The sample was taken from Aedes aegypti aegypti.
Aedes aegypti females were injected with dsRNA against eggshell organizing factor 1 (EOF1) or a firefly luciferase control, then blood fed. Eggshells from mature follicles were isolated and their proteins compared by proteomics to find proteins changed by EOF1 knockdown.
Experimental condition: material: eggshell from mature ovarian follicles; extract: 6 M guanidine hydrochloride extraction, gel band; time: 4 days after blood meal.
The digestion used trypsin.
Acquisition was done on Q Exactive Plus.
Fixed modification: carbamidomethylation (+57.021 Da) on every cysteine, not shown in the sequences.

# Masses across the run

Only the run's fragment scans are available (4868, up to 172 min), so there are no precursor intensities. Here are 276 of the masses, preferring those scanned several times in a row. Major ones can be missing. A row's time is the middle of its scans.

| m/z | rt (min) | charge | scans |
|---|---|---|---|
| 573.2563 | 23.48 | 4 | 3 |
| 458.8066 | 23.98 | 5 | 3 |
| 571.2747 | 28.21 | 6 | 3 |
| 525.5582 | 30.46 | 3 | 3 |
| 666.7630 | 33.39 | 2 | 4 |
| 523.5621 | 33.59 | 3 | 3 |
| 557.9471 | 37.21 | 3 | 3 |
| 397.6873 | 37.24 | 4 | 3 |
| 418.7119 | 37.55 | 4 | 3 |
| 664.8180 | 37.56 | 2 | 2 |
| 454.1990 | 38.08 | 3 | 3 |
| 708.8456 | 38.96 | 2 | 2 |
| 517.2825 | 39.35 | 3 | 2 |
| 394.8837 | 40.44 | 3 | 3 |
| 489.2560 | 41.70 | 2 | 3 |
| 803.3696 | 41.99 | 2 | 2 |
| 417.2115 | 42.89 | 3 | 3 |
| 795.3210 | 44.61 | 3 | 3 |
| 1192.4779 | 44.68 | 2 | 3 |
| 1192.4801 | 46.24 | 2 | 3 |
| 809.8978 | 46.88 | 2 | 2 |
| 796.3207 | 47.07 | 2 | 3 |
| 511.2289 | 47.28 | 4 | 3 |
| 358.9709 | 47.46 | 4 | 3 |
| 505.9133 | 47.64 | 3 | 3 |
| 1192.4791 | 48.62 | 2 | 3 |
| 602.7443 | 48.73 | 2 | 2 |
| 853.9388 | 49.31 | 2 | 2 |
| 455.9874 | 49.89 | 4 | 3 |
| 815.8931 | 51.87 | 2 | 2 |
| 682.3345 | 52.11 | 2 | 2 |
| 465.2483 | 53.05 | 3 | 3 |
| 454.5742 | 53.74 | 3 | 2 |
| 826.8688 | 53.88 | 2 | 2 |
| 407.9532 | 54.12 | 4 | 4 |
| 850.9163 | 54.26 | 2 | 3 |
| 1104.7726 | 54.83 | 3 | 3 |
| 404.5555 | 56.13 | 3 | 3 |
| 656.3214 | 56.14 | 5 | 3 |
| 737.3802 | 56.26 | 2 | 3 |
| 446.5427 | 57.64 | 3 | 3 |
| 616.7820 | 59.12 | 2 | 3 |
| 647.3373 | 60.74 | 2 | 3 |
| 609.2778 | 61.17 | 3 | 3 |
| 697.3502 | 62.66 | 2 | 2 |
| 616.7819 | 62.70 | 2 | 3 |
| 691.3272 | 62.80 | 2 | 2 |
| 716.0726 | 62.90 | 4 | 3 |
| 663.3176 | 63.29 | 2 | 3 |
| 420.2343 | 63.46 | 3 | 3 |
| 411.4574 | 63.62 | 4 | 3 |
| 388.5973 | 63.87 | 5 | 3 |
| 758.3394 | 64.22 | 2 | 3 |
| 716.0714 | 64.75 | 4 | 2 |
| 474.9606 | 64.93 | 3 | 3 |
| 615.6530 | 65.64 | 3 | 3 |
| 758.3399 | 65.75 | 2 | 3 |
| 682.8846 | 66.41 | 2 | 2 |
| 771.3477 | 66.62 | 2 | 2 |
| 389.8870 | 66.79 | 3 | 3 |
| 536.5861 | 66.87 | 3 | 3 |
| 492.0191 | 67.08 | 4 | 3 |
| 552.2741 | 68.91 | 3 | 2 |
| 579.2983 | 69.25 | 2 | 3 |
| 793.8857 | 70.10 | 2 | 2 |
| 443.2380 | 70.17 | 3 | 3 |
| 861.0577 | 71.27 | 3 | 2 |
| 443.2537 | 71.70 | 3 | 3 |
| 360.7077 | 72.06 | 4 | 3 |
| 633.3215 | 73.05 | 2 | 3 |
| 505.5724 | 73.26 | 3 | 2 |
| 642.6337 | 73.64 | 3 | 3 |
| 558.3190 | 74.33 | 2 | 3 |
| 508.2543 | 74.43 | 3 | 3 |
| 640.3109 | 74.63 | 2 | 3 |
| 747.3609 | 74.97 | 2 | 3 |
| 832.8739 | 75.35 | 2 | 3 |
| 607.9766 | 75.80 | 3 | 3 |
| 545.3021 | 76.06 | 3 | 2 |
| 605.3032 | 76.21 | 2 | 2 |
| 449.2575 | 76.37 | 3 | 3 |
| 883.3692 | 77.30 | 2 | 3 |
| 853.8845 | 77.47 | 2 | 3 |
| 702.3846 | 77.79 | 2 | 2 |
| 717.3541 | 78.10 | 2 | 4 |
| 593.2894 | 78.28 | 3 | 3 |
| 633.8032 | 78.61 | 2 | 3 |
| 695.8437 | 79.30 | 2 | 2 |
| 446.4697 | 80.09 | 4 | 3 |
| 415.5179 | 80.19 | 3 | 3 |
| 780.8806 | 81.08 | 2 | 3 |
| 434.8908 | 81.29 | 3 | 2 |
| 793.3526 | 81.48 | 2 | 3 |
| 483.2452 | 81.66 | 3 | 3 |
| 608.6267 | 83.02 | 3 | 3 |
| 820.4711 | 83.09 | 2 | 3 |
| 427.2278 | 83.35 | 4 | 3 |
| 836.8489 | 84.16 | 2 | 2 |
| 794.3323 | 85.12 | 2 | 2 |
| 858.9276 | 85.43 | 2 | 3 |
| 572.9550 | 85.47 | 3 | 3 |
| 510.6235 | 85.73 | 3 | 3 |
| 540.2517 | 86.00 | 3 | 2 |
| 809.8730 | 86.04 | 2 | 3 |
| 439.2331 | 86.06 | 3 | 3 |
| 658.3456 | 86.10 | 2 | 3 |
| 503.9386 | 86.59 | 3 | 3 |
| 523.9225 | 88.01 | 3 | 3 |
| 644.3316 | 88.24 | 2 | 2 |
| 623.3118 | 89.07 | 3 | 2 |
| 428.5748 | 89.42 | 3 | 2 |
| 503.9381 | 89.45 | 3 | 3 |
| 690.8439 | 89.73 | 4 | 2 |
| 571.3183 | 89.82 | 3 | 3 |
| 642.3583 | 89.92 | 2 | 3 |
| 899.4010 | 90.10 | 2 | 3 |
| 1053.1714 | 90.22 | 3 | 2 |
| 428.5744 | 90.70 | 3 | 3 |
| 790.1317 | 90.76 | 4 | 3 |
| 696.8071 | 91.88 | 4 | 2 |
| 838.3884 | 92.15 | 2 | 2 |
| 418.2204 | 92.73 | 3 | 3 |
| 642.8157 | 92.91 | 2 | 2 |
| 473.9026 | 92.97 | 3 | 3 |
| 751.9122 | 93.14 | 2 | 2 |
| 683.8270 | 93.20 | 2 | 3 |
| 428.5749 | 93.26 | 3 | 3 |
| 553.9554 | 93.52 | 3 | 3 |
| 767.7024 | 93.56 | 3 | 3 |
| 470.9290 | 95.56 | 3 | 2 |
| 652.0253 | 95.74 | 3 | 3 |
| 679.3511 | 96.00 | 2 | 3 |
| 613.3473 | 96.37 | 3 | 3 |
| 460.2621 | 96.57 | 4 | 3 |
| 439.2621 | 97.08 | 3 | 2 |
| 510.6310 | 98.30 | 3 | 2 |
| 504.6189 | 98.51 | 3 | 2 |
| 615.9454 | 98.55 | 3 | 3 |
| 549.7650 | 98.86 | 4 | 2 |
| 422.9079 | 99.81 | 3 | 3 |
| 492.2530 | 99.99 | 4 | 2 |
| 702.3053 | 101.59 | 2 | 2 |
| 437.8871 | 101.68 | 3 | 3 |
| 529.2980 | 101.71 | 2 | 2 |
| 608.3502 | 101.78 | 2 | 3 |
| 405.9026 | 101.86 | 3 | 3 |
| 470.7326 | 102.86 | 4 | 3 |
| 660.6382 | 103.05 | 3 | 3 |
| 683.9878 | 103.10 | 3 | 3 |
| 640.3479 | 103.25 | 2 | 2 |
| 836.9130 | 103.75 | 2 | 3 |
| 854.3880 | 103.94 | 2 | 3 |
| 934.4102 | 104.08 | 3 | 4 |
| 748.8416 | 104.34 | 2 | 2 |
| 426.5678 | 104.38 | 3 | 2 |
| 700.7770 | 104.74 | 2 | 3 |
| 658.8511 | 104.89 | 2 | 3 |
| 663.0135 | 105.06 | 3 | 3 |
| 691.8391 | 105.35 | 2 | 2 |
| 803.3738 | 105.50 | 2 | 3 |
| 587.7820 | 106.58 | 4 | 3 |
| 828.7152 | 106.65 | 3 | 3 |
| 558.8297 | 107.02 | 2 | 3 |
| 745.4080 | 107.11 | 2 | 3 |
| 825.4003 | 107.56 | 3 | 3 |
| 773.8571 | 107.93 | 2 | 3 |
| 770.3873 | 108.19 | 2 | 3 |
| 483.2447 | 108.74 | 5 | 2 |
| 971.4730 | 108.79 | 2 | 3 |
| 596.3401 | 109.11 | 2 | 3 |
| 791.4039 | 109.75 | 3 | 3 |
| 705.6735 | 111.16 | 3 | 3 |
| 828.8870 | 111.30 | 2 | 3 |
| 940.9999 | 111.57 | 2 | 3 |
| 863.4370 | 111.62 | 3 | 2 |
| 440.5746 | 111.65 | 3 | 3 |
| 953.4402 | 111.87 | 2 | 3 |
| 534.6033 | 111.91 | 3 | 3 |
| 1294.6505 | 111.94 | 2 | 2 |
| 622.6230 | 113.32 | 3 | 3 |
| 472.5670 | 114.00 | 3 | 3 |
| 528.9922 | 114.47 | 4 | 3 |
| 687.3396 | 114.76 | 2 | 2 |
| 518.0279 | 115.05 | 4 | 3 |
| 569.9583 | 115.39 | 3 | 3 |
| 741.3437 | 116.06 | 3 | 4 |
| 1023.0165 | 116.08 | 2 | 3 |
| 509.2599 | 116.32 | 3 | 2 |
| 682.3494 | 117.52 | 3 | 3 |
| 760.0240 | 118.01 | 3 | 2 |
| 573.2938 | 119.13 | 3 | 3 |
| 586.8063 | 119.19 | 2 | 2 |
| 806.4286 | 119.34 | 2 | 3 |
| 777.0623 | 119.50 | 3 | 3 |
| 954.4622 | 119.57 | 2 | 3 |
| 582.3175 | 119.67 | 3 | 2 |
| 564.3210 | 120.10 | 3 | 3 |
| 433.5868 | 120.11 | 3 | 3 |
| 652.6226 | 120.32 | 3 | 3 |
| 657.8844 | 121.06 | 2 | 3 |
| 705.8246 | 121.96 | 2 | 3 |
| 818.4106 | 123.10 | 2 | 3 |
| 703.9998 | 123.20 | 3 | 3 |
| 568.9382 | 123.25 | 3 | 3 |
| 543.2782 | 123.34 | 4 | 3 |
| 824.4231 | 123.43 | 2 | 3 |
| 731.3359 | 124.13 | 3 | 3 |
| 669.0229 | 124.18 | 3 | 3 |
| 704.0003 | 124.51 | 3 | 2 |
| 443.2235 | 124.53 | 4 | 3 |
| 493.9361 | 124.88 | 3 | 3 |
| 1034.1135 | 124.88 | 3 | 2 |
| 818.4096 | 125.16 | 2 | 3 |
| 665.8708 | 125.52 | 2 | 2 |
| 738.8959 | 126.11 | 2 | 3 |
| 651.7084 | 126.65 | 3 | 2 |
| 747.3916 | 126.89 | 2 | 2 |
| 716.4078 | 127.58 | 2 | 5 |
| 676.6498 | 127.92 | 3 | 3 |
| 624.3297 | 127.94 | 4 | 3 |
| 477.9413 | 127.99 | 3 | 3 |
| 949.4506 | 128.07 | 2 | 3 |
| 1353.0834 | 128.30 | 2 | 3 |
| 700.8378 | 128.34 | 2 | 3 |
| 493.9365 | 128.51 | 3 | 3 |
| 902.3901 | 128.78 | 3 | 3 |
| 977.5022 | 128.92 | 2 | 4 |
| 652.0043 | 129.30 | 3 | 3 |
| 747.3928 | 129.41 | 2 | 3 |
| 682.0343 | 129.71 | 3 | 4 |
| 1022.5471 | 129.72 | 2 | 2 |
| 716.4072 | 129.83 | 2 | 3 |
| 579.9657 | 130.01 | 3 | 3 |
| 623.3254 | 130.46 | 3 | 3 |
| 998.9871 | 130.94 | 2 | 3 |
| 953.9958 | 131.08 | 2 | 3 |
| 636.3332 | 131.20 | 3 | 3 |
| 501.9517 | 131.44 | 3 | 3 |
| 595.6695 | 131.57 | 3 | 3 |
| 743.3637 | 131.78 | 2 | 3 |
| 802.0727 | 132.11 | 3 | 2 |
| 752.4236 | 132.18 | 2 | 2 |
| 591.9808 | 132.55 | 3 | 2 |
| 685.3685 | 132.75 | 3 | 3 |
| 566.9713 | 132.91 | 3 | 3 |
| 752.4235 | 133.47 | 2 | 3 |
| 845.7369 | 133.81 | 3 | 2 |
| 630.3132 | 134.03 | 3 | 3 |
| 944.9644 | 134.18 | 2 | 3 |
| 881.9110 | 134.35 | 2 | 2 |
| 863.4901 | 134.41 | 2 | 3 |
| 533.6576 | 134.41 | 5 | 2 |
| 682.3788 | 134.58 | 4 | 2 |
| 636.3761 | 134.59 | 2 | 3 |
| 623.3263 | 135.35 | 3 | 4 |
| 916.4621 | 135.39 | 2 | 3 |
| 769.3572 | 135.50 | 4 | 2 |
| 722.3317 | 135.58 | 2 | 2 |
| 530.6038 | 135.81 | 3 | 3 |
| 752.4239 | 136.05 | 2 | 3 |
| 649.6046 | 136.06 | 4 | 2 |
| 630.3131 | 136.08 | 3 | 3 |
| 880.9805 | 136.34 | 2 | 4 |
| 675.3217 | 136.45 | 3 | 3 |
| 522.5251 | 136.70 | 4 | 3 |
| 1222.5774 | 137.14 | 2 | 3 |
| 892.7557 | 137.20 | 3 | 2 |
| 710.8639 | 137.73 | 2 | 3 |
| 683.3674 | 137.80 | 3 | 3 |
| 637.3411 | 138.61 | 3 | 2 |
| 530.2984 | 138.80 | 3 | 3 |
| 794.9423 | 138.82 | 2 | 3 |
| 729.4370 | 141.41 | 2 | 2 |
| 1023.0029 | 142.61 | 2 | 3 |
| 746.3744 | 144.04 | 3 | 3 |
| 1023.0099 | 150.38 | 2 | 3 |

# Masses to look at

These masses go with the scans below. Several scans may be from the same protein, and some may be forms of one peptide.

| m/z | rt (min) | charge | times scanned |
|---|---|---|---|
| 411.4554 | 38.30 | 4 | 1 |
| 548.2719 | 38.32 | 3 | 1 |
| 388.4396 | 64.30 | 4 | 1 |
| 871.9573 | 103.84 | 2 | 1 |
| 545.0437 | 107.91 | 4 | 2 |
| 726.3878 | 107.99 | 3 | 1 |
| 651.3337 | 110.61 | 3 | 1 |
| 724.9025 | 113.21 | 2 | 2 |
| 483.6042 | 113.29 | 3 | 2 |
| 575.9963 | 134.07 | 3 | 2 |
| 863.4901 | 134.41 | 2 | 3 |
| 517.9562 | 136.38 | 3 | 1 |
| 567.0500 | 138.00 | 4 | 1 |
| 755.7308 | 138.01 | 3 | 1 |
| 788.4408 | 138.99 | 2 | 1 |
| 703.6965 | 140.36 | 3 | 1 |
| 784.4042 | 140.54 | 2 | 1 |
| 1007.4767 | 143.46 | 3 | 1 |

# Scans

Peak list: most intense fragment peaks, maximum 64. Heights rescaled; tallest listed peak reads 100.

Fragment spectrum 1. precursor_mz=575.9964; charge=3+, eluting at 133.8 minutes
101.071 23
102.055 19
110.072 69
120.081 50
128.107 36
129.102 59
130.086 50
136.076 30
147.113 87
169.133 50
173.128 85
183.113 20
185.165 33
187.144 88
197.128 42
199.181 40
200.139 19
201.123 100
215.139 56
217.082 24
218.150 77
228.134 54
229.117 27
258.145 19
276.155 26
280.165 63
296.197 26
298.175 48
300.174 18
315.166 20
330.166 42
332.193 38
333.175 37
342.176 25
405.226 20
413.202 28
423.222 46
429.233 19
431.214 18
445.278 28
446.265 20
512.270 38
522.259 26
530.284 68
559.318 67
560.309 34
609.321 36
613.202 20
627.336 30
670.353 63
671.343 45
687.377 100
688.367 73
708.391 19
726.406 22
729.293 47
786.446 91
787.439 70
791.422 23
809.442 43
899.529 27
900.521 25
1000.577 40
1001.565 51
ID: VTIDTPVTLVQNLNAK
Probability correct: 0.99
From: Closca (5567452, A0A1S4EXE0)
Annotation: 101.071 imm. Q, 129.102 y1-H2O, 130.086 y1-NH3, 147.113 y1, 169.133 internal-PV-CO, 173.128 a2, 183.113 b2-H2O, 187.144 internal-TI-CO, 197.128 internal-PV, 200.139 y2-H2O, 201.123 b2, 215.139 internal-TI, 217.082 internal-DT, 218.150 y2, 228.134 internal-VQ, 229.117 internal-ID, 280.165 y5++, 296.197 b3-H2O, 298.175 internal-TPV, 315.166 y3-NH3, 330.166 internal-TID, 332.193 y3, 342.176 internal-VQN, 413.202 internal-DTPV, 429.233 b4, 431.214 internal-TIDT, 445.278 y4, 512.270 b5-H2O, 530.284 b5, 559.318 y5, 609.321 b6-H2O, 627.336 b6, 670.353 y6-NH3, 687.377 y6, 708.391 b7-H2O, 726.406 b7, 786.446 y7, 809.442 b8-H2O, 899.529 y8, 1000.577 y9

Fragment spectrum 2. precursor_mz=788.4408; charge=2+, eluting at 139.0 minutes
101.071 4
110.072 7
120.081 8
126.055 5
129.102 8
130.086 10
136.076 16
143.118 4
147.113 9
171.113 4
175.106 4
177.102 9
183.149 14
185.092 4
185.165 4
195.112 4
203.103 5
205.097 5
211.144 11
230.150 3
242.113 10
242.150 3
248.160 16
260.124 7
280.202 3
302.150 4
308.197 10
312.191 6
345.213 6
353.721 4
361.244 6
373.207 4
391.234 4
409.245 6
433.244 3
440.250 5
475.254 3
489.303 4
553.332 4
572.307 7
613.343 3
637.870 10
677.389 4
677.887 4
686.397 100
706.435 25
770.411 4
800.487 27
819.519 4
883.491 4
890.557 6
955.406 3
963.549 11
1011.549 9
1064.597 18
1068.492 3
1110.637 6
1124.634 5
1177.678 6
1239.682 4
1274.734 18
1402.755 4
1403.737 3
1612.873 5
ID: GFPPITYPTLQITK
Probability correct: 0.99
From: Closca (5567452, A0A1S4EXE0)
Annotation: 101.071 imm. Q, 120.081 imm. F, 129.102 y1-H2O, 130.086 y1-NH3, 136.076 imm. Y, 147.113 y1, 177.102 a2, 183.149 internal-PI-CO, 195.112 internal-PP, 205.097 b2, 211.144 internal-PI, 230.150 y2-H2O, 242.150 internal-LQ, 248.160 y2, 302.150 b3, 308.197 internal-PPI, 312.191 internal-PIT, 361.244 y3, 409.245 internal-PPIT, 440.250 internal-PTLQ, 475.254 internal-PITY, 489.303 y4, 553.332 internal-PTLQI, 572.307 internal-PPITY, 637.870 y11++, 677.389 y12-H2O++, 677.887 y12-NH3++, 686.397 y12++, 800.487 y7, 963.549 y8, 1064.597 y9, 1177.678 y10, 1274.734 y11
Likely co-fragmented peptide: TTGIVLDSGDGVSHTVPIYEGYALPHAILR (4+, m/z 788.67): 203.103 b2, 260.124 b3, 373.207 b4, 706.435 y6, 819.519 y7, 890.557 y8, 1110.637 y10, 1239.682 y11, 1402.755 y12, 1612.873 y14

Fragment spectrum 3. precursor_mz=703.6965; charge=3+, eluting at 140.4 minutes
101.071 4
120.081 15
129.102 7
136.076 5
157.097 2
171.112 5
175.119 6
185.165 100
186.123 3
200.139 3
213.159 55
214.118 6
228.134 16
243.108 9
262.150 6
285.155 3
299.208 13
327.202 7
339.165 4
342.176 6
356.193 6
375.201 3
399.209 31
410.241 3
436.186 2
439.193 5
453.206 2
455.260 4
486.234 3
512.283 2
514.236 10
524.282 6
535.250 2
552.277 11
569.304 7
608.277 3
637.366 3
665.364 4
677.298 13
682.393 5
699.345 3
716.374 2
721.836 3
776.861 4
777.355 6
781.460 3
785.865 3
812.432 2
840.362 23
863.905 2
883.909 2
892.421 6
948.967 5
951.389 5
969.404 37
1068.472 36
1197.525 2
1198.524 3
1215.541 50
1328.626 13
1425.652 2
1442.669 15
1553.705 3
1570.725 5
ID: IVLGGVQNLFVEYYDHSR
Probability correct: 0.99
From: Closca (5567452, A0A1S4EXE0)
Annotation: 101.071 imm. Q, 120.081 imm. F, 129.102 internal-GV-CO, 136.076 imm. Y, 157.097 internal-GV, 171.112 internal-LG, 175.119 y1, 185.165 a2, 200.139 internal-VQ-CO, 213.159 b2, 214.118 internal-GGV, 228.134 internal-VQ, 243.108 internal-QN, 262.150 y2, 285.155 internal-GVQ, 327.202 internal-VLGG, 342.176 internal-VQN, 356.193 internal-QNL, 375.201 internal-NLF, 399.209 y3, 455.260 internal-VQNL, 514.236 y4, 608.277 y9++, 677.298 y5, 721.836 y11++, 776.861 y12-H2O++, 777.355 y12-NH3++, 781.460 b8, 785.865 y12++, 840.362 y6, 863.905 y14++, 883.909 y15-NH3++, 892.421 y15++, 948.967 y16++, 951.389 y7-H2O, 969.404 y7, 1068.472 y8, 1197.525 y9-H2O, 1198.524 y9-NH3, 1215.541 y9, 1328.626 y10, 1425.652 y11-NH3, 1442.669 y11, 1553.705 y12-NH3, 1570.725 y12

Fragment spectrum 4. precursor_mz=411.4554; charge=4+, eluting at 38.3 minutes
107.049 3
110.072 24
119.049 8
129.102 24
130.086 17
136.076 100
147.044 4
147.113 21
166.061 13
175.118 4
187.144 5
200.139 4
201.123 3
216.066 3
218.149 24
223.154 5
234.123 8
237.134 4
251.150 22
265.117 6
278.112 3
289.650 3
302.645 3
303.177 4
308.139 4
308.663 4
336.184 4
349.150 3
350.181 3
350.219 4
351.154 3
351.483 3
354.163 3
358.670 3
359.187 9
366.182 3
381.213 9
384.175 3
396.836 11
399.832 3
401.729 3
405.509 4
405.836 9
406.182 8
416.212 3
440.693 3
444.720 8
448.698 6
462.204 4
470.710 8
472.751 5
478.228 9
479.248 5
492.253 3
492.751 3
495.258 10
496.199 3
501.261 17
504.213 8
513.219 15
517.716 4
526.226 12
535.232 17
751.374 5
ID: IHVEHTLNGM[Oxidation]NYAK
Probability correct: 0.99
From: Closca (5567452, A0A1S4EXE0)
Annotation: 110.072 imm. H, 129.102 y1-H2O, 130.086 y1-NH3, 136.076 imm. Y, 147.113 y1, 200.139 y2-H2O, 201.123 y2-NH3, 218.149 y2, 223.154 a2, 237.134 internal-HV, 251.150 b2, 278.112 internal-NY, 308.663 b5++, 349.150 internal-NYA, 350.181 b6-H2O++, 350.219 b3, 359.187 b6++, 381.213 y3, 472.751 b8++, 478.228 y4-NH3, 492.253 b9-H2O++, 492.751 b9-NH3++, 495.258 y4, 501.261 b9++

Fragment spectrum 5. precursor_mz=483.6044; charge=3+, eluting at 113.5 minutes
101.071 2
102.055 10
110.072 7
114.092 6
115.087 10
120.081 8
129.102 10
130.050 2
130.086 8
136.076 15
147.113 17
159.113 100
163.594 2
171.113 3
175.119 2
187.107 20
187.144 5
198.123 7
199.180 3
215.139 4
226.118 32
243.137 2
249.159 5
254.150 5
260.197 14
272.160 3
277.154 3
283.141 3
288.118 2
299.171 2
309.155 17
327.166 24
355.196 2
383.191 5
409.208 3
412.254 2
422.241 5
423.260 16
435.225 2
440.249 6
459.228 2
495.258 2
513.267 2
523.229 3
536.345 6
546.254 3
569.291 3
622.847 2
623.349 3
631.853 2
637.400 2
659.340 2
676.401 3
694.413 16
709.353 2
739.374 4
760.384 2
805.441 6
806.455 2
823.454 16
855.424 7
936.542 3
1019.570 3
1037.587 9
ID: SVPQTLEGTLYLK
Probability correct: 0.99
From: Closca (5567452, A0A1S4EXE0)
Annotation: 101.071 imm. Q, 102.055 imm. E, 129.102 y1-H2O, 130.086 y1-NH3, 136.076 imm. Y, 147.113 y1, 159.113 a2, 187.107 b2, 187.144 internal-TL-CO, 198.123 internal-PQ-CO, 215.139 internal-TL, 226.118 internal-PQ, 249.159 internal-LY-CO, 254.150 internal-GTL-H2O, 260.197 y2, 272.160 internal-GTL, 277.154 internal-LY, 288.118 internal-EGT, 309.155 internal-PQT-H2O, 327.166 internal-PQT, 423.260 y3, 435.225 internal-GTLY, 440.249 internal-PQTL, 495.258 b5-H2O, 513.267 b5, 536.345 y4, 569.291 internal-PQTLE, 622.847 y11-H2O++, 623.349 y11-H2O++ 13C, 631.853 y11++, 676.401 y6-H2O, 694.413 y6, 805.441 y7-H2O, 823.454 y7, 936.542 y8, 1019.570 y9-H2O, 1037.587 y9

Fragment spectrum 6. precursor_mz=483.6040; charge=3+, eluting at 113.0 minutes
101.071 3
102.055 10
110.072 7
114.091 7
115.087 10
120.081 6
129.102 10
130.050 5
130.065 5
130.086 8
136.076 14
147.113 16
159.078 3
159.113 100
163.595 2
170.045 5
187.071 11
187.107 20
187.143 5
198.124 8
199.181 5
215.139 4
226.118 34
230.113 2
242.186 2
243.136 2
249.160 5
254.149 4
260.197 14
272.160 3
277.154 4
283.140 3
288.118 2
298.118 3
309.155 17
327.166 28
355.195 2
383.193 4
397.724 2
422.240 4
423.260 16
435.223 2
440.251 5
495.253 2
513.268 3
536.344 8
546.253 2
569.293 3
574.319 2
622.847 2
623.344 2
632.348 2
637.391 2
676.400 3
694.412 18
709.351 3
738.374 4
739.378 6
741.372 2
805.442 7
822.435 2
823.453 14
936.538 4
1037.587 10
The same precursor as scan 5. Recurring here: scan 5's y1, y2, y3, y4, y6, y7, y8 and y9.
ID: SVPQTLEGTLYLK
Probability correct: 0.99
From: Closca (5567452, A0A1S4EXE0)
Annotation: 101.071 imm. Q, 102.055 imm. E, 129.102 y1-H2O, 130.086 y1-NH3, 136.076 imm. Y, 147.113 y1, 159.078 internal-GT, 159.113 a2, 187.071 internal-EG, 187.107 b2, 187.143 internal-TL-CO, 198.124 internal-PQ-CO, 215.139 internal-TL, 226.118 internal-PQ, 230.113 internal-QT, 242.186 y2-H2O, 243.136 internal-LE, 249.160 internal-LY-CO, 254.149 internal-GTL-H2O, 260.197 y2, 272.160 internal-GTL, 277.154 internal-LY, 288.118 internal-EGT, 309.155 internal-PQT-H2O, 327.166 internal-PQT, 423.260 y3, 435.223 internal-GTLY, 440.251 internal-PQTL, 495.253 b5-H2O, 513.268 b5, 536.344 y4, 569.293 internal-PQTLE, 574.319 y10-H2O++, 622.847 y11-H2O++, 623.344 y11-NH3++, 637.391 y5, 676.400 y6-H2O, 694.412 y6, 805.442 y7-H2O, 823.453 y7, 936.538 y8, 1037.587 y9

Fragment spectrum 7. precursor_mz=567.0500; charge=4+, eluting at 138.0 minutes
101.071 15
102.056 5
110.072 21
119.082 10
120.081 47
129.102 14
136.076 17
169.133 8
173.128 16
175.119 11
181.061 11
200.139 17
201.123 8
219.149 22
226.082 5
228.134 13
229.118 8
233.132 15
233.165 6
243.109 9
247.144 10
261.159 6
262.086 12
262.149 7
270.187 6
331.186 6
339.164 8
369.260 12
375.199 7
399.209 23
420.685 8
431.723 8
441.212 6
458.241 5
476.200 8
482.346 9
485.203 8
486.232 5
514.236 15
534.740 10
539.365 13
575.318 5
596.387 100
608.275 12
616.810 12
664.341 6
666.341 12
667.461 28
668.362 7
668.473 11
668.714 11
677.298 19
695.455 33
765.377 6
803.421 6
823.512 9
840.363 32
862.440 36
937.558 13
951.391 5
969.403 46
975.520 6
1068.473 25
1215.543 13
Against scan 3, this peptide measures about 156.10 Da heavier. The peaks in common include scan 3's y3, y4, y5, y6, y7, y8, y9 and y9++. Moved by the same mass: that scan's b2 to 369.260 (b3 here), b8 to 937.558 (b9 here).
ID: RIVLGGVQNLFVEYYDHSR
Probability correct: 0.99
From: Closca (5567452, A0A1S4EXE0)
Annotation: 101.071 imm. Q, 102.056 imm. E, 110.072 imm. H, 120.081 imm. F, 136.076 imm. Y, 175.119 y1, 200.139 internal-VQ-CO, 201.123 internal-VE-CO, 219.149 internal-FV-CO, 228.134 internal-VQ, 229.118 internal-VE, 233.165 b4-NH3++, 243.109 internal-QN, 247.144 internal-FV, 261.159 internal-LF, 262.149 y2, 270.187 b5++, 369.260 b3, 375.199 internal-NLF, 399.209 y3, 420.685 y6++, 476.200 y7-H2O++, 482.346 b4, 485.203 y7++, 514.236 y4, 534.740 y8++, 539.365 b5, 596.387 b6, 608.275 y9++, 667.461 a7, 677.298 y5, 695.455 b7, 823.512 b8, 840.363 y6, 937.558 b9, 951.391 y7-H2O, 969.403 y7, 1068.473 y8, 1215.543 y9

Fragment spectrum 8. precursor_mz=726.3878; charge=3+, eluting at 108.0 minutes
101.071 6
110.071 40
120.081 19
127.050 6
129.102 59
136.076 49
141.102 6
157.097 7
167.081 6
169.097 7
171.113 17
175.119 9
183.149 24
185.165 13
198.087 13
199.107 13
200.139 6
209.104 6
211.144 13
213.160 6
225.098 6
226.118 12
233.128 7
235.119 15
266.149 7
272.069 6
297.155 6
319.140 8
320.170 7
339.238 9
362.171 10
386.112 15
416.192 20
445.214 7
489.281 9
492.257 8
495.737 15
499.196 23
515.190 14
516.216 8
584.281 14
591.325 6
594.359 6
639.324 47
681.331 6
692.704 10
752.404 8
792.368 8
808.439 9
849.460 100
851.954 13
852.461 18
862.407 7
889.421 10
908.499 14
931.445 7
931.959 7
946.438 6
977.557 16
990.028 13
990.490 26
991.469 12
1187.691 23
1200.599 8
ID: TPYLSHYQPIKPLPGYFR
Probability correct: 0.99
From: Closca (5567452, A0A1S4EXE0)
Annotation: 101.071 imm. Q, 110.071 imm. H, 120.081 imm. F, 136.076 imm. Y, 171.113 a2, 175.119 y1, 183.149 internal-PI-CO, 199.107 b2, 211.144 internal-PI, 225.098 internal-SH, 226.118 internal-QP, 339.238 internal-PIK, 362.171 b3, 489.281 y8++, 495.737 b8++, 516.216 internal-SHYQ, 639.324 y5, 681.331 b6-H2O, 692.704 y17+++, 752.404 y6, 808.439 y13++, 849.460 y7, 851.954 y14++, 852.461 y14++ 13C, 862.407 b7, 908.499 y15++, 977.557 y8, 990.028 y16++, 1187.691 y10, 1200.599 b10

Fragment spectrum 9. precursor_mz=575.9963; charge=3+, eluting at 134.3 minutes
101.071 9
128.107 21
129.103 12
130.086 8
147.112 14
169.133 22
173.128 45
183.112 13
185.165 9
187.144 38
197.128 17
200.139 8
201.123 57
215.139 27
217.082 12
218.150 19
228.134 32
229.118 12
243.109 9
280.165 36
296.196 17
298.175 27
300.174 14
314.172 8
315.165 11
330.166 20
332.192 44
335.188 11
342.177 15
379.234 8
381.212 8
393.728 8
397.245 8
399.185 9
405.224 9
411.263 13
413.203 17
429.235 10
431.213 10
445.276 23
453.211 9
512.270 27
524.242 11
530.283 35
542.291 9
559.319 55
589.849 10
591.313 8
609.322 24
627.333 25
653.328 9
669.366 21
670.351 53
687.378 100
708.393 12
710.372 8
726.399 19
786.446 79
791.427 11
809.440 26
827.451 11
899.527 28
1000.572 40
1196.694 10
Same precursor as scan 1. Recurring here: that scan's y3, y4, y5, y5++, y6, y7, y8 and y9.
ID: VTIDTPVTLVQNLNAK
Probability correct: 0.99
From: Closca (5567452, A0A1S4EXE0)
Annotation: 101.071 imm. Q, 129.103 y1-H2O, 130.086 y1-NH3, 147.112 y1, 169.133 internal-PV-CO, 173.128 a2, 183.112 b2-H2O, 187.144 internal-TI-CO, 197.128 internal-PV, 200.139 y2-H2O, 201.123 b2, 215.139 internal-TI, 217.082 internal-DT, 218.150 y2, 228.134 internal-VQ, 229.118 internal-ID, 243.109 internal-QN, 280.165 y5++, 296.196 b3-H2O, 298.175 internal-TPV, 315.165 y3-NH3, 330.166 internal-TID, 332.192 y3, 342.177 internal-VQN, 393.728 y7++, 411.263 internal-PVTL, 413.203 internal-DTPV, 429.235 b4, 431.213 internal-TIDT, 445.276 y4, 512.270 b5-H2O, 530.283 b5, 542.291 y5-NH3, 559.319 y5, 589.849 y11-H2O++, 609.322 b6-H2O, 627.333 b6, 670.351 y6-NH3, 687.378 y6, 708.393 b7-H2O, 726.399 b7, 786.446 y7, 809.440 b8-H2O, 827.451 b8, 899.527 y8, 1000.572 y9, 1196.694 y11

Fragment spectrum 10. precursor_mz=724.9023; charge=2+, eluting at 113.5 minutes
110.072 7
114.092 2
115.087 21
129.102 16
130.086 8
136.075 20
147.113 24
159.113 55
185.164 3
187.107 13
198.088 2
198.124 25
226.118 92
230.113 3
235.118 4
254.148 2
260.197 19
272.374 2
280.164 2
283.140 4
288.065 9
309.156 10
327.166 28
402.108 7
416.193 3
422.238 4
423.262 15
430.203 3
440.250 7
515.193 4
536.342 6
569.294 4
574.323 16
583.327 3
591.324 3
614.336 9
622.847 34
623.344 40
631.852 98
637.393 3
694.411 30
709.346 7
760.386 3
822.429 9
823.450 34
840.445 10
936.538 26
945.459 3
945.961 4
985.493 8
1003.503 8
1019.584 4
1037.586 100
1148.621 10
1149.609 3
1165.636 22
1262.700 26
The same neutral mass as scan 6, at another charge and at about the same time. The peaks in common include that scan's y2, y3, y4, y5, y6, y7, y8 and y9.
ID: SVPQTLEGTLYLK
Probability correct: 0.99
From: Closca (5567452, A0A1S4EXE0)
Annotation: 129.102 y1-H2O, 130.086 y1-NH3, 136.075 imm. Y, 147.113 y1, 159.113 a2, 187.107 b2, 198.124 internal-PQ-CO, 226.118 internal-PQ, 230.113 internal-QT, 260.197 y2, 309.156 internal-PQT-H2O, 327.166 internal-PQT, 423.262 y3, 440.250 internal-PQTL, 536.342 y4, 569.294 internal-PQTLE, 574.323 y10-H2O++, 583.327 y10++, 622.847 y11-H2O++, 623.344 y11-NH3++, 631.852 y11++, 637.393 y5, 694.411 y6, 823.450 y7, 936.538 y8, 1019.584 y9-H2O, 1037.586 y9, 1148.621 y10-NH3, 1165.636 y10, 1262.700 y11

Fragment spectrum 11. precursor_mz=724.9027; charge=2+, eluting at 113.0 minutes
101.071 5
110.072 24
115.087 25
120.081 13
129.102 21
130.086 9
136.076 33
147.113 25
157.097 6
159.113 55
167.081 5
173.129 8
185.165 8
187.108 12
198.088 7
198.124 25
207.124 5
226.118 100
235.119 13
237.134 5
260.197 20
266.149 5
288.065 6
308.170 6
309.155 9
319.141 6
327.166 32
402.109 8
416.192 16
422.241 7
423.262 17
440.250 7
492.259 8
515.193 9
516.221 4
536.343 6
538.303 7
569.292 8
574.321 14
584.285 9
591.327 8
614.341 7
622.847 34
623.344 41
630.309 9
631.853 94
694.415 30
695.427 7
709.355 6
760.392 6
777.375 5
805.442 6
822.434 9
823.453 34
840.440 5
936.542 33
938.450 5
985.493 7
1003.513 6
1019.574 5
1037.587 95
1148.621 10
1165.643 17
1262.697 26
The same neutral mass as scan 5, at another charge. Shared peaks include scan 5's y2, y3, y4, y6, y7, y8, y9 and y11++.
ID: SVPQTLEGTLYLK
Probability correct: 0.99
From: Closca (5567452, A0A1S4EXE0)
Annotation: 101.071 imm. Q, 129.102 y1-H2O, 130.086 y1-NH3, 136.076 imm. Y, 147.113 y1, 159.113 a2, 187.108 b2, 198.124 internal-PQ-CO, 226.118 internal-PQ, 260.197 y2, 266.149 b3-H2O, 309.155 internal-PQT-H2O, 327.166 internal-PQT, 423.262 y3, 440.250 internal-PQTL, 536.343 y4, 569.292 internal-PQTLE, 574.321 y10-H2O++, 622.847 y11-H2O++, 623.344 y11-NH3++, 631.853 y11++, 694.415 y6, 805.442 y7-H2O, 823.453 y7, 936.542 y8, 1019.574 y9-H2O, 1037.587 y9, 1148.621 y10-NH3, 1165.643 y10, 1262.697 y11

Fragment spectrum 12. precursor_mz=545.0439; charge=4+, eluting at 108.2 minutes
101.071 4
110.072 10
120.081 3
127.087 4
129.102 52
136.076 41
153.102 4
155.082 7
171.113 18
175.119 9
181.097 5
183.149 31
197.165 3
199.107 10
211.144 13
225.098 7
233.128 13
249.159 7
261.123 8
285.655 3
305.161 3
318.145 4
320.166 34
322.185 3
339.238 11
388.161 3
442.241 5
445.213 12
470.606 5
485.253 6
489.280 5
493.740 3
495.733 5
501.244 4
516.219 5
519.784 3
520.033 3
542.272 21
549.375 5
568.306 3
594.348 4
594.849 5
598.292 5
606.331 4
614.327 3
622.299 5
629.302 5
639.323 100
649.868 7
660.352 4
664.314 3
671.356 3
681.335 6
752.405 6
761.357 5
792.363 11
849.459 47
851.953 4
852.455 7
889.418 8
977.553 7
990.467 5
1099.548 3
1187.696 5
The same neutral mass as scan 8, at another charge and at about the same time. Recurring here: that scan's y1, y5, y6, y7, y8, y8++, y10 and y14++.
ID: TPYLSHYQPIKPLPGYFR
Probability correct: 0.99
From: Closca (5567452, A0A1S4EXE0)
Annotation: 101.071 imm. Q, 110.072 imm. H, 120.081 imm. F, 127.087 internal-PG-CO, 136.076 imm. Y, 155.082 internal-PG, 171.113 a2, 175.119 y1, 181.097 b2-H2O, 183.149 internal-PI-CO, 199.107 b2, 211.144 internal-PI, 225.098 internal-SH, 233.128 internal-PY-CO, 261.123 internal-PY, 305.161 y2-NH3, 318.145 internal-PGY, 320.166 y5++, 322.185 y2, 339.238 internal-PIK, 388.161 internal-SHY, 485.253 y3, 489.280 y8++, 495.733 b8++, 501.244 internal-YLSH, 516.219 internal-SHYQ, 519.784 y17++++, 520.033 y17++++ 13C, 542.272 y4, 549.375 internal-PIKPL, 568.306 y14+++, 594.348 y10++, 594.849 y10++ 13C, 598.292 internal-PYLSH, 622.299 y5-NH3, 639.323 y5, 649.868 y11-NH3++, 660.352 y16+++, 681.335 b6-H2O, 752.405 y6, 761.357 internal-PYLSHY, 849.459 y7, 851.953 y14++, 852.455 y14++ 13C, 977.553 y8, 990.467 b8, 1187.696 y10

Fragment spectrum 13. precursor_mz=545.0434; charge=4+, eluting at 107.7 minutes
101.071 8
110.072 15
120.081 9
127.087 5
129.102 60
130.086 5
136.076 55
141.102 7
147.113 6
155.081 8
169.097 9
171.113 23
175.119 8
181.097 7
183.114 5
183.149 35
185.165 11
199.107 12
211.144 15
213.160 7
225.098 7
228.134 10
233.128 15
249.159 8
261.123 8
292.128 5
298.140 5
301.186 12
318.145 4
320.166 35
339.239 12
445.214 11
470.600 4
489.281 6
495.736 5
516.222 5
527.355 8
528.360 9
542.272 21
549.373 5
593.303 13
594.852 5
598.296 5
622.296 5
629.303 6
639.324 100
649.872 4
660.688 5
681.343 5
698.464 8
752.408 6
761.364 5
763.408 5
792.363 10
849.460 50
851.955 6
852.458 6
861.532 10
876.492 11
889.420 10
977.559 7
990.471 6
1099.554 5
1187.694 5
Same precursor as scan 12. Shared peaks include that scan's y5, y5++, y6, y7, y8, y8++, y10 and y14++.
ID: TPYLSHYQPIKPLPGYFR
Probability correct: 0.99
From: Closca (5567452, A0A1S4EXE0)
Annotation: 101.071 imm. Q, 110.072 imm. H, 120.081 imm. F, 127.087 internal-PG-CO, 136.076 imm. Y, 155.081 internal-PG, 171.113 a2, 175.119 y1, 181.097 b2-H2O, 183.149 internal-PI-CO, 199.107 b2, 211.144 internal-PI, 225.098 internal-SH, 233.128 internal-PY-CO, 261.123 internal-PY, 292.128 internal-YQ, 318.145 internal-PGY, 320.166 y5++, 339.239 internal-PIK, 489.281 y8++, 495.736 b8++, 516.222 internal-SHYQ, 542.272 y4, 549.373 internal-PIKPL, 598.296 internal-PYLSH, 622.296 y5-NH3, 639.324 y5, 649.872 y11-NH3++, 752.408 y6, 761.364 internal-PYLSHY, 849.460 y7, 851.955 y14++, 852.458 y14++ 13C, 977.559 y8, 990.471 b8, 1187.694 y10

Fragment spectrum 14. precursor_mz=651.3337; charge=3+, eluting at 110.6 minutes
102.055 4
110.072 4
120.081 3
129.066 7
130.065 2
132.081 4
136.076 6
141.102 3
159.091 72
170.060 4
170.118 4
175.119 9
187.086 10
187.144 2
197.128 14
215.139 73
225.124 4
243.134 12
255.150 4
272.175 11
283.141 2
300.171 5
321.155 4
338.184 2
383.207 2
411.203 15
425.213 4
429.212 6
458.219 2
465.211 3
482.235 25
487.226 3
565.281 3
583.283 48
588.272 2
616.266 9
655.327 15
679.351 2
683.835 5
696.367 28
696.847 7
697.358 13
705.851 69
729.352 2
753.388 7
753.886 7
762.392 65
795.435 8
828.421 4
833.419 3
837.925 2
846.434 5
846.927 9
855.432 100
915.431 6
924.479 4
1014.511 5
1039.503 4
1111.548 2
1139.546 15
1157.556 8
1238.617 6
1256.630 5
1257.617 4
ID: EIWLTNRDEVLTGSYR
Probability correct: 0.99
From: Closca (5567452, A0A1S4EXE0)
Annotation: 102.055 a1, 136.076 imm. Y, 159.091 imm. W, 175.119 y1, 215.139 a2, 225.124 b2-H2O, 243.134 b2, 272.175 internal-IW-CO, 283.141 y5-H2O++, 300.171 internal-IW, 321.155 y2-NH3, 338.184 y2, 411.203 b3-H2O, 425.213 y3, 429.212 b3, 465.211 y4-NH3, 482.235 y4, 487.226 internal-TNRD, 583.283 y5, 655.327 y11++, 696.367 y6, 696.847 y12-H2O++, 705.851 y12++, 753.388 y13-H2O++, 753.886 y13-NH3++, 762.392 y13++, 795.435 y7, 846.434 y14-H2O++, 846.927 y14-NH3++, 855.432 y14++, 924.479 y8, 1039.503 y9, 1139.546 b9-H2O, 1157.556 b9, 1238.617 b10-H2O, 1256.630 b10

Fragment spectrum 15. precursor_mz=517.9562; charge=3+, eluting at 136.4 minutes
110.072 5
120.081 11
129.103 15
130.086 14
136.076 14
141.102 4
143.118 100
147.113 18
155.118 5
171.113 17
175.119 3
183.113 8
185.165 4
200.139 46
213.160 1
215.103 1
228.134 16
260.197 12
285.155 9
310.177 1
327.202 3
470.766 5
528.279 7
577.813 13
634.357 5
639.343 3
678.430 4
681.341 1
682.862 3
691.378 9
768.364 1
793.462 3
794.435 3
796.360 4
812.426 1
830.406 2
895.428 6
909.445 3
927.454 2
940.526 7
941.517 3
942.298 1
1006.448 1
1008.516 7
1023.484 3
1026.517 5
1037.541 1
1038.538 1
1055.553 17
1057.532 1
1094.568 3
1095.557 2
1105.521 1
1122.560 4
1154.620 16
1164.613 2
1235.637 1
ID: GINIVDFDRYVLK
Probability correct: 0.99
From: Closca (5567452, A0A1S4EXE0)
Annotation: 120.081 imm. F, 129.103 y1-H2O, 130.086 y1-NH3, 136.076 imm. Y, 143.118 a2, 147.113 y1, 171.113 b2, 185.165 internal-IV-CO, 200.139 internal-IN-CO, 213.160 internal-IV, 215.103 internal-VD, 228.134 internal-IN, 260.197 y2, 285.155 b3, 327.202 internal-NIV, 470.766 y7++, 528.279 y8++, 577.813 y9++, 634.357 y10++, 678.430 y5, 682.862 y11-NH3++, 691.378 y11++, 793.462 y6, 940.526 y7, 1037.541 y8-H2O, 1038.538 y8-H2O 13C, 1055.553 y8, 1154.620 y9

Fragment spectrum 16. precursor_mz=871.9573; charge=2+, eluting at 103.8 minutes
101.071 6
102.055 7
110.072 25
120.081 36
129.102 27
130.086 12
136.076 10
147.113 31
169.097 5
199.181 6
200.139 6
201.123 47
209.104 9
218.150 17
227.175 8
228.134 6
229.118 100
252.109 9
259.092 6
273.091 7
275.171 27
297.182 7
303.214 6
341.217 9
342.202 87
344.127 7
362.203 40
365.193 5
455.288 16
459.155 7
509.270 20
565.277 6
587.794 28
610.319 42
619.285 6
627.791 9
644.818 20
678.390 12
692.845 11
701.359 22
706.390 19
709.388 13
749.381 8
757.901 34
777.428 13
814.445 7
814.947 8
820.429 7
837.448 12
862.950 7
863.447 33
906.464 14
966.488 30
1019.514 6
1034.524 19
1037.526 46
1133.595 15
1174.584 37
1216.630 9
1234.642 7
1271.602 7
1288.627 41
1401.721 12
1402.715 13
ID: DILLNHAEQVTFSGAK
Probability correct: 0.99
From: Closca (5567452, A0A1S4EXE0)
Annotation: 101.071 imm. Q, 102.055 imm. E, 110.072 imm. H, 120.081 imm. F, 129.102 y1-H2O, 130.086 y1-NH3, 147.113 y1, 199.181 internal-IL-CO, 200.139 y2-H2O, 201.123 a2, 209.104 internal-HA, 218.150 y2, 227.175 internal-IL, 228.134 internal-LN, 229.118 b2, 252.109 internal-NH, 275.171 y3, 341.217 internal-LLN, 342.202 b3, 362.203 y4, 365.193 internal-LNH, 455.288 b4, 509.270 y5, 587.794 y11++, 610.319 y6, 644.818 y12++, 678.390 a6, 692.845 y13-NH3++, 701.359 y13++, 706.390 b6, 709.388 y7, 749.381 y14-NH3++, 757.901 y14++, 777.428 b7, 814.445 y15++, 814.947 y15++ 13C, 837.448 y8, 862.950 precursor-H2O++, 863.447 precursor-NH3++, 906.464 b8, 966.488 y9, 1019.514 y10-H2O, 1034.524 b9, 1037.526 y10, 1133.595 b10, 1174.584 y11, 1216.630 b11-H2O, 1234.642 b11, 1271.602 y12-NH3, 1288.627 y12, 1401.721 y13, 1402.715 y13 13C

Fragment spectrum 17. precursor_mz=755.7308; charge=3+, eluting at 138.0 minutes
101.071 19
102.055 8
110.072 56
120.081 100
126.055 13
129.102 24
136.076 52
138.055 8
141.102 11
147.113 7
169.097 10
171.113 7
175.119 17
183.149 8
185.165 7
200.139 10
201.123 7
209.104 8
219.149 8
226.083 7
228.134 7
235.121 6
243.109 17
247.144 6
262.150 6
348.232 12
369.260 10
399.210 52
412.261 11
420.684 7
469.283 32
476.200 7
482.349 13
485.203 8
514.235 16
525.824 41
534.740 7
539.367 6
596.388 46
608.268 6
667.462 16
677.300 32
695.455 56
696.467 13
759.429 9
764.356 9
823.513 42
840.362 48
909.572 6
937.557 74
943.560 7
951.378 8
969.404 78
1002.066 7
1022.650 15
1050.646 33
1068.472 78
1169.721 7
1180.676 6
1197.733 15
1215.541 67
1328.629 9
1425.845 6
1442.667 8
Same neutral mass as scan 7, in a different charge state and at about the same time. Recurring here: that scan's y6, y6++, y7, y7++, y8, y8++, y9 and y9++.
ID: RIVLGGVQNLFVEYYDHSR
Probability correct: 0.99
From: Closca (5567452, A0A1S4EXE0)
Annotation: 101.071 imm. Q, 102.055 imm. E, 110.072 imm. H, 120.081 imm. F, 136.076 imm. Y, 171.113 internal-LG, 175.119 y1, 200.139 internal-VQ-CO, 219.149 internal-FV-CO, 228.134 internal-VQ, 243.109 internal-QN, 247.144 internal-FV, 262.150 y2, 348.232 b7++, 369.260 b3, 399.210 y3, 412.261 b8++, 420.684 y6++, 469.283 b9++, 476.200 y7-H2O++, 482.349 b4, 485.203 y7++, 514.235 y4, 525.824 b10++, 534.740 y8++, 539.367 b5, 596.388 b6, 608.268 y9++, 667.462 a7, 677.300 y5, 695.455 b7, 823.513 b8, 840.362 y6, 937.557 b9, 969.404 y7, 1022.650 a10, 1050.646 b10, 1068.472 y8, 1180.676 b11-NH3, 1215.541 y9, 1328.629 y10, 1442.667 y11

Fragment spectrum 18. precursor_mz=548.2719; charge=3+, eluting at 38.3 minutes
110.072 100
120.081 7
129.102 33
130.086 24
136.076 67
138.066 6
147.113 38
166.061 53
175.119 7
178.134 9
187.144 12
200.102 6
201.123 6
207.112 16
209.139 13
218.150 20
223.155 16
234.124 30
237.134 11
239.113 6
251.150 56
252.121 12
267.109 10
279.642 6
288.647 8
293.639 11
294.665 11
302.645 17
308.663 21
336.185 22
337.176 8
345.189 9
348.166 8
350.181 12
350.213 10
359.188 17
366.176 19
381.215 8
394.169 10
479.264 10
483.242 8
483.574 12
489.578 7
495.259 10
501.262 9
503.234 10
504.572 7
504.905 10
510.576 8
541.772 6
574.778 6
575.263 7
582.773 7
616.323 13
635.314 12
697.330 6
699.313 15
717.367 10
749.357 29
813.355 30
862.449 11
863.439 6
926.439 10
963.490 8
Same neutral mass as scan 4, at another charge and at about the same time. Recurring here: that scan's b2, b5++, b6++, b9++, y1, y2, y3 and y4.
ID: IHVEHTLNGM[Oxidation]NYAK
Probability correct: 0.99
From: Closca (5567452, A0A1S4EXE0)
Annotation: 110.072 imm. H, 129.102 y1-H2O, 130.086 y1-NH3, 136.076 imm. Y, 147.113 y1, 201.123 y2-NH3, 209.139 internal-HV-CO, 218.150 y2, 223.155 a2, 237.134 internal-HV, 239.113 internal-HT, 251.150 b2, 267.109 internal-EH, 308.663 b5++, 348.166 internal-HVE-H2O, 350.181 b6-H2O++, 359.188 b6++, 366.176 internal-HVE, 381.215 y3, 479.264 b4, 495.259 y4, 501.262 b9++, 503.234 internal-HVEH, 510.576 y13+++, 574.778 b10++, 582.773 y10++, 616.323 b5, 635.314 y6-CH4SO, 699.313 y6, 717.367 b6, 749.357 y7-CH4SO, 813.355 y7, 926.439 y8, 963.490 y9-CH4SO

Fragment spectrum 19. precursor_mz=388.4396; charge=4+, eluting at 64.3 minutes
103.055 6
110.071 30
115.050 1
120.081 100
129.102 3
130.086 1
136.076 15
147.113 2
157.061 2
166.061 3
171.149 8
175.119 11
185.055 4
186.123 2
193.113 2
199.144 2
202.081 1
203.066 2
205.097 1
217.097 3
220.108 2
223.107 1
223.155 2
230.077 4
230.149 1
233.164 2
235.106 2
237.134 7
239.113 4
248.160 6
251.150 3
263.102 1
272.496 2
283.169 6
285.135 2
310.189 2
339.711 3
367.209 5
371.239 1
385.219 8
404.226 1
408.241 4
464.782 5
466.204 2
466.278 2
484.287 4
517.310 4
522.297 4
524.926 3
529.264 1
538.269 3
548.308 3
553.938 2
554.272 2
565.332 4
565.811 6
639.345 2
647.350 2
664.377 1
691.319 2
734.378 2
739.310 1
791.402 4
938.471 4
ID: FDNVHFGSYVHTK
Probability correct: 0.99
From: Closca (5567452, A0A1S4EXE0)
Annotation: 110.071 imm. H, 120.081 imm. F, 129.102 y1-H2O, 130.086 y1-NH3, 136.076 imm. Y, 147.113 y1, 193.113 y3++, 202.081 internal-DN-CO, 205.097 internal-FG, 230.077 internal-DN, 230.149 y2-H2O, 235.106 a2, 237.134 internal-VH, 239.113 internal-HT, 248.160 y2, 263.102 b2, 285.135 internal-HF, 367.209 y3-H2O, 385.219 y3, 466.204 internal-DNVH, 466.278 y4-H2O, 484.287 y4, 529.264 y9-H2O++, 538.269 y9++, 647.350 y5, 734.378 y6, 791.402 y7, 938.471 y8

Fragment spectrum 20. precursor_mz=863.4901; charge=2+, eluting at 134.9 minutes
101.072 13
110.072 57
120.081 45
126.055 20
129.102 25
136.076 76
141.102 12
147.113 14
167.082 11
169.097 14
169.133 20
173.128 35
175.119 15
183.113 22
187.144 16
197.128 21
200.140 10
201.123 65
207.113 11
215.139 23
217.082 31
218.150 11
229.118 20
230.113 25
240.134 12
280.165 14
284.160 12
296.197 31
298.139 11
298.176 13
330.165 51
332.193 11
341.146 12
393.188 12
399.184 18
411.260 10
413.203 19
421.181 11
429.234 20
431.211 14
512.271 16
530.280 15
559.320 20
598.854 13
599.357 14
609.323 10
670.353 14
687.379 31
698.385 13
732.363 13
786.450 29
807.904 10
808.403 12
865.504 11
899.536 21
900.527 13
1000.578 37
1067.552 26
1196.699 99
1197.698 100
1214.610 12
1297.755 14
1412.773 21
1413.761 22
Same neutral mass as scan 9, at another charge. Recurring here: scan 9's y2, y3, y5, y6, y7, y8, y9 and y11.
ID: VTIDTPVTLVQNLNAK
Probability correct: 0.99
From: Closca (5567452, A0A1S4EXE0)
Annotation: 101.072 imm. Q, 129.102 y1-H2O, 147.113 y1, 173.128 a2, 183.113 b2-H2O, 200.140 y2-H2O, 201.123 b2, 218.150 y2, 280.165 internal-TPV-H2O, 296.197 b3-H2O, 298.176 internal-TPV, 330.165 internal-TID, 332.193 y3, 411.260 internal-PVTL, 413.203 internal-DTPV, 429.234 b4, 431.211 internal-TIDT, 512.271 b5-H2O, 530.280 b5, 559.320 y5, 598.854 y11++, 599.357 y11++ 13C, 609.323 b6-H2O, 670.353 y6-NH3, 687.379 y6, 786.450 y7, 899.536 y8, 1000.578 y9, 1196.699 y11, 1197.698 y11 13C, 1297.755 y12, 1412.773 y13

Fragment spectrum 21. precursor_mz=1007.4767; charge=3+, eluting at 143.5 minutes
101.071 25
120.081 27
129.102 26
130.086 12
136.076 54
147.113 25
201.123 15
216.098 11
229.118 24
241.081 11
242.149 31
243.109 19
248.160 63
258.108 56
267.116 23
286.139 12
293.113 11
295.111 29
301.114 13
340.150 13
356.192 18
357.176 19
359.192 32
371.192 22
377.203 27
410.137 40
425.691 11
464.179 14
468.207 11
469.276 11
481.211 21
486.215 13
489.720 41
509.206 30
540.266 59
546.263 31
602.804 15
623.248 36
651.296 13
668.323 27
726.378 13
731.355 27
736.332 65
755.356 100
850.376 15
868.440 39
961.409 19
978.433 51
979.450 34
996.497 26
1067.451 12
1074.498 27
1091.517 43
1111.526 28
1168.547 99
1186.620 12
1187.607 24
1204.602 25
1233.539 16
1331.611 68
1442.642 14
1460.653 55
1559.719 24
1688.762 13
ID: M[Oxidation]FDVNINQLLQEVEYGDQLSQYETK
Probability correct: 0.99
From: Closca (5567452, A0A1S4EXE0)
Annotation: 101.071 imm. Q, 120.081 imm. F, 129.102 y1-H2O, 130.086 y1-NH3, 136.076 imm. Y, 147.113 y1, 201.123 internal-LS, 216.098 internal-SQ, 229.118 internal-EV, 242.149 internal-QL, 243.109 internal-NQ, 248.160 y2, 258.108 internal-QE, 267.116 a2, 293.113 internal-EY, 295.111 b2, 301.114 internal-GDQ, 356.192 internal-INQ, 357.176 internal-QEV, 359.192 y3-H2O, 371.192 internal-LQE, 377.203 y3, 410.137 b3, 464.179 internal-YGDQ, 469.276 internal-INQL, 481.211 a4, 509.206 b4, 540.266 y4, 623.248 b5, 651.296 y5-NH3, 668.323 y5, 736.332 b6, 755.356 y6, 850.376 b7, 868.440 y7, 961.409 b8-NH3, 978.433 b8, 996.497 y8, 1074.498 b9-NH3, 1091.517 b9, 1111.526 y9, 1168.547 y10, 1204.602 b10, 1331.611 y11, 1442.642 y12-H2O, 1460.653 y12, 1559.719 y13, 1688.762 y14

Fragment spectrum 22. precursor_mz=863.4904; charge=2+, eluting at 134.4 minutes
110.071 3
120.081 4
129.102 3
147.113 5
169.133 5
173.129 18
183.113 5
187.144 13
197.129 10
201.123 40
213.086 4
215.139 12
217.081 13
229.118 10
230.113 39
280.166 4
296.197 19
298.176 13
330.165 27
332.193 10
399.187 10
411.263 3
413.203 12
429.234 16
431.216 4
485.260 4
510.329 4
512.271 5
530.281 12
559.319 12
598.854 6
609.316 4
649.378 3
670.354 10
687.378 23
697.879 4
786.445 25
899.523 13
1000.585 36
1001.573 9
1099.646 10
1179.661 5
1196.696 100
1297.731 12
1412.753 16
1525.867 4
The same precursor as scan 20. Recurring here: scan 20's y5, y6, y7, y8, y9, y11, y11++ and y12.
ID: VTIDTPVTLVQNLNAK
Probability correct: 0.99
From: Closca (5567452, A0A1S4EXE0)
Annotation: 129.102 y1-H2O, 147.113 y1, 169.133 internal-PV-CO, 173.129 a2, 183.113 b2-H2O, 187.144 internal-TI-CO, 197.129 internal-PV, 201.123 b2, 215.139 internal-TI, 217.081 internal-DT, 229.118 internal-ID, 280.166 internal-TPV-H2O, 296.197 b3-H2O, 298.176 internal-TPV, 330.165 internal-TID, 332.193 y3, 411.263 internal-PVTL, 413.203 internal-DTPV, 429.234 b4, 431.216 internal-TIDT, 510.329 internal-PVTLV, 512.271 b5-H2O, 530.281 b5, 559.319 y5, 598.854 y11++, 609.316 b6-H2O, 649.378 y12++, 670.354 y6-NH3, 687.378 y6, 697.879 y13-H2O++, 786.445 y7, 899.523 y8, 1000.585 y9, 1099.646 y10, 1179.661 y11-NH3, 1196.696 y11, 1297.731 y12, 1525.867 y14

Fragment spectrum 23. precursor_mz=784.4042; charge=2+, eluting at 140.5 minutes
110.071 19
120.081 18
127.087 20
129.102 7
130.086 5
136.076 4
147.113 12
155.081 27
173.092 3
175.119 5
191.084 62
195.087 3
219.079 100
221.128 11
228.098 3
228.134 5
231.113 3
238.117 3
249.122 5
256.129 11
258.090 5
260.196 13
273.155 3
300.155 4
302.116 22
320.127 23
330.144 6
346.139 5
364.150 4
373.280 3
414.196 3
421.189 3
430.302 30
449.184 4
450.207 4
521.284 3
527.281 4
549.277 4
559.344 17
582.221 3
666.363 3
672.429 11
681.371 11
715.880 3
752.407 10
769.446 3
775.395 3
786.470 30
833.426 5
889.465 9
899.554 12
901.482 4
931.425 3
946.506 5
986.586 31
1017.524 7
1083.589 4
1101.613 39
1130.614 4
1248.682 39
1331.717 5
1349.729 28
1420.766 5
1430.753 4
ID: M[Oxidation]ATFDSINLEGLLK
Probability correct: 0.99
From: Closca (5567452, A0A1S4EXE0)
Annotation: 120.081 imm. F, 129.102 y1-H2O, 130.086 y1-NH3, 147.113 y1, 155.081 b2-CH4SO, 173.092 internal-AT, 191.084 a2, 219.079 b2, 221.128 internal-TF-CO, 228.134 internal-IN, 231.113 internal-TF-H2O, 249.122 internal-TF, 256.129 b3-CH4SO, 260.196 y2, 300.155 internal-LEG, 302.116 b3-H2O, 320.127 b3, 346.139 internal-TFD-H2O, 364.150 internal-TFD, 373.280 y3, 414.196 internal-NLEG, 430.302 y4, 449.184 b4-H2O, 559.344 y5, 582.221 b5, 666.363 y12-H2O++, 672.429 y6, 752.407 precursor-CH4SO++, 769.446 y7-NH3, 775.395 precursor-H2O++, 786.470 y7, 899.554 y8, 986.586 y9, 1101.613 y10, 1248.682 y11, 1331.717 y12-H2O, 1349.729 y12, 1420.766 y13

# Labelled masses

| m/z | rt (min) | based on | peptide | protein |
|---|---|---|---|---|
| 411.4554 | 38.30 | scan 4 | IHVEHTLNGM[Oxidation]NYAK | Closca (A0A1S4EXE0) |
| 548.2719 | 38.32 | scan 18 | IHVEHTLNGM[Oxidation]NYAK | Closca (A0A1S4EXE0) |
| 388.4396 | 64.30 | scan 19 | FDNVHFGSYVHTK | Closca (A0A1S4EXE0) |
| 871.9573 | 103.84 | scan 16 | DILLNHAEQVTFSGAK | Closca (A0A1S4EXE0) |
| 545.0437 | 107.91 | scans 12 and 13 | TPYLSHYQPIKPLPGYFR | Closca (A0A1S4EXE0) |
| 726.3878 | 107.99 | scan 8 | TPYLSHYQPIKPLPGYFR | Closca (A0A1S4EXE0) |
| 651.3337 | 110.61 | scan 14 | EIWLTNRDEVLTGSYR | Closca (A0A1S4EXE0) |
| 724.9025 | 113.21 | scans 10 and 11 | SVPQTLEGTLYLK | Closca (A0A1S4EXE0) |
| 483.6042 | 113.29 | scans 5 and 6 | SVPQTLEGTLYLK | Closca (A0A1S4EXE0) |
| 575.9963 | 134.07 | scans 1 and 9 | VTIDTPVTLVQNLNAK | Closca (A0A1S4EXE0) |
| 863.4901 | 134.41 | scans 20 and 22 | VTIDTPVTLVQNLNAK | Closca (A0A1S4EXE0) |
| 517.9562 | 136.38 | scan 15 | GINIVDFDRYVLK | Closca (A0A1S4EXE0) |
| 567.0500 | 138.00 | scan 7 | RIVLGGVQNLFVEYYDHSR | Closca (A0A1S4EXE0) |
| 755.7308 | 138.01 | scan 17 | RIVLGGVQNLFVEYYDHSR | Closca (A0A1S4EXE0) |
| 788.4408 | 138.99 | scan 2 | GFPPITYPTLQITK | Closca (A0A1S4EXE0) |
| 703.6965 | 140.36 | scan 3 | IVLGGVQNLFVEYYDHSR | Closca (A0A1S4EXE0) |
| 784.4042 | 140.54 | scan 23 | M[Oxidation]ATFDSINLEGLLK | Closca (A0A1S4EXE0) |
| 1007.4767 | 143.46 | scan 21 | M[Oxidation]FDVNINQLLQEVEYGDQLSQYETK | Closca (A0A1S4EXE0) |

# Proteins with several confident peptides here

- Scans 1, 2, 3, 4, 5, 6, 7, 8, 9, 10, 11, 12, 13, 14, 15, 16, 17, 18, 19, 20, 21, 22 and 23: 13 peptides of Closca (5567452, A0A1S4EXE0). These scans cover residues 1366-1379, 1423-1451, 1490-1503, 1510-1522, 1557-1572, 1646-1658, 1700-1715, 1724-1748, 1767-1784, 1830-1843 and 1846-1864 of its 2132 residues.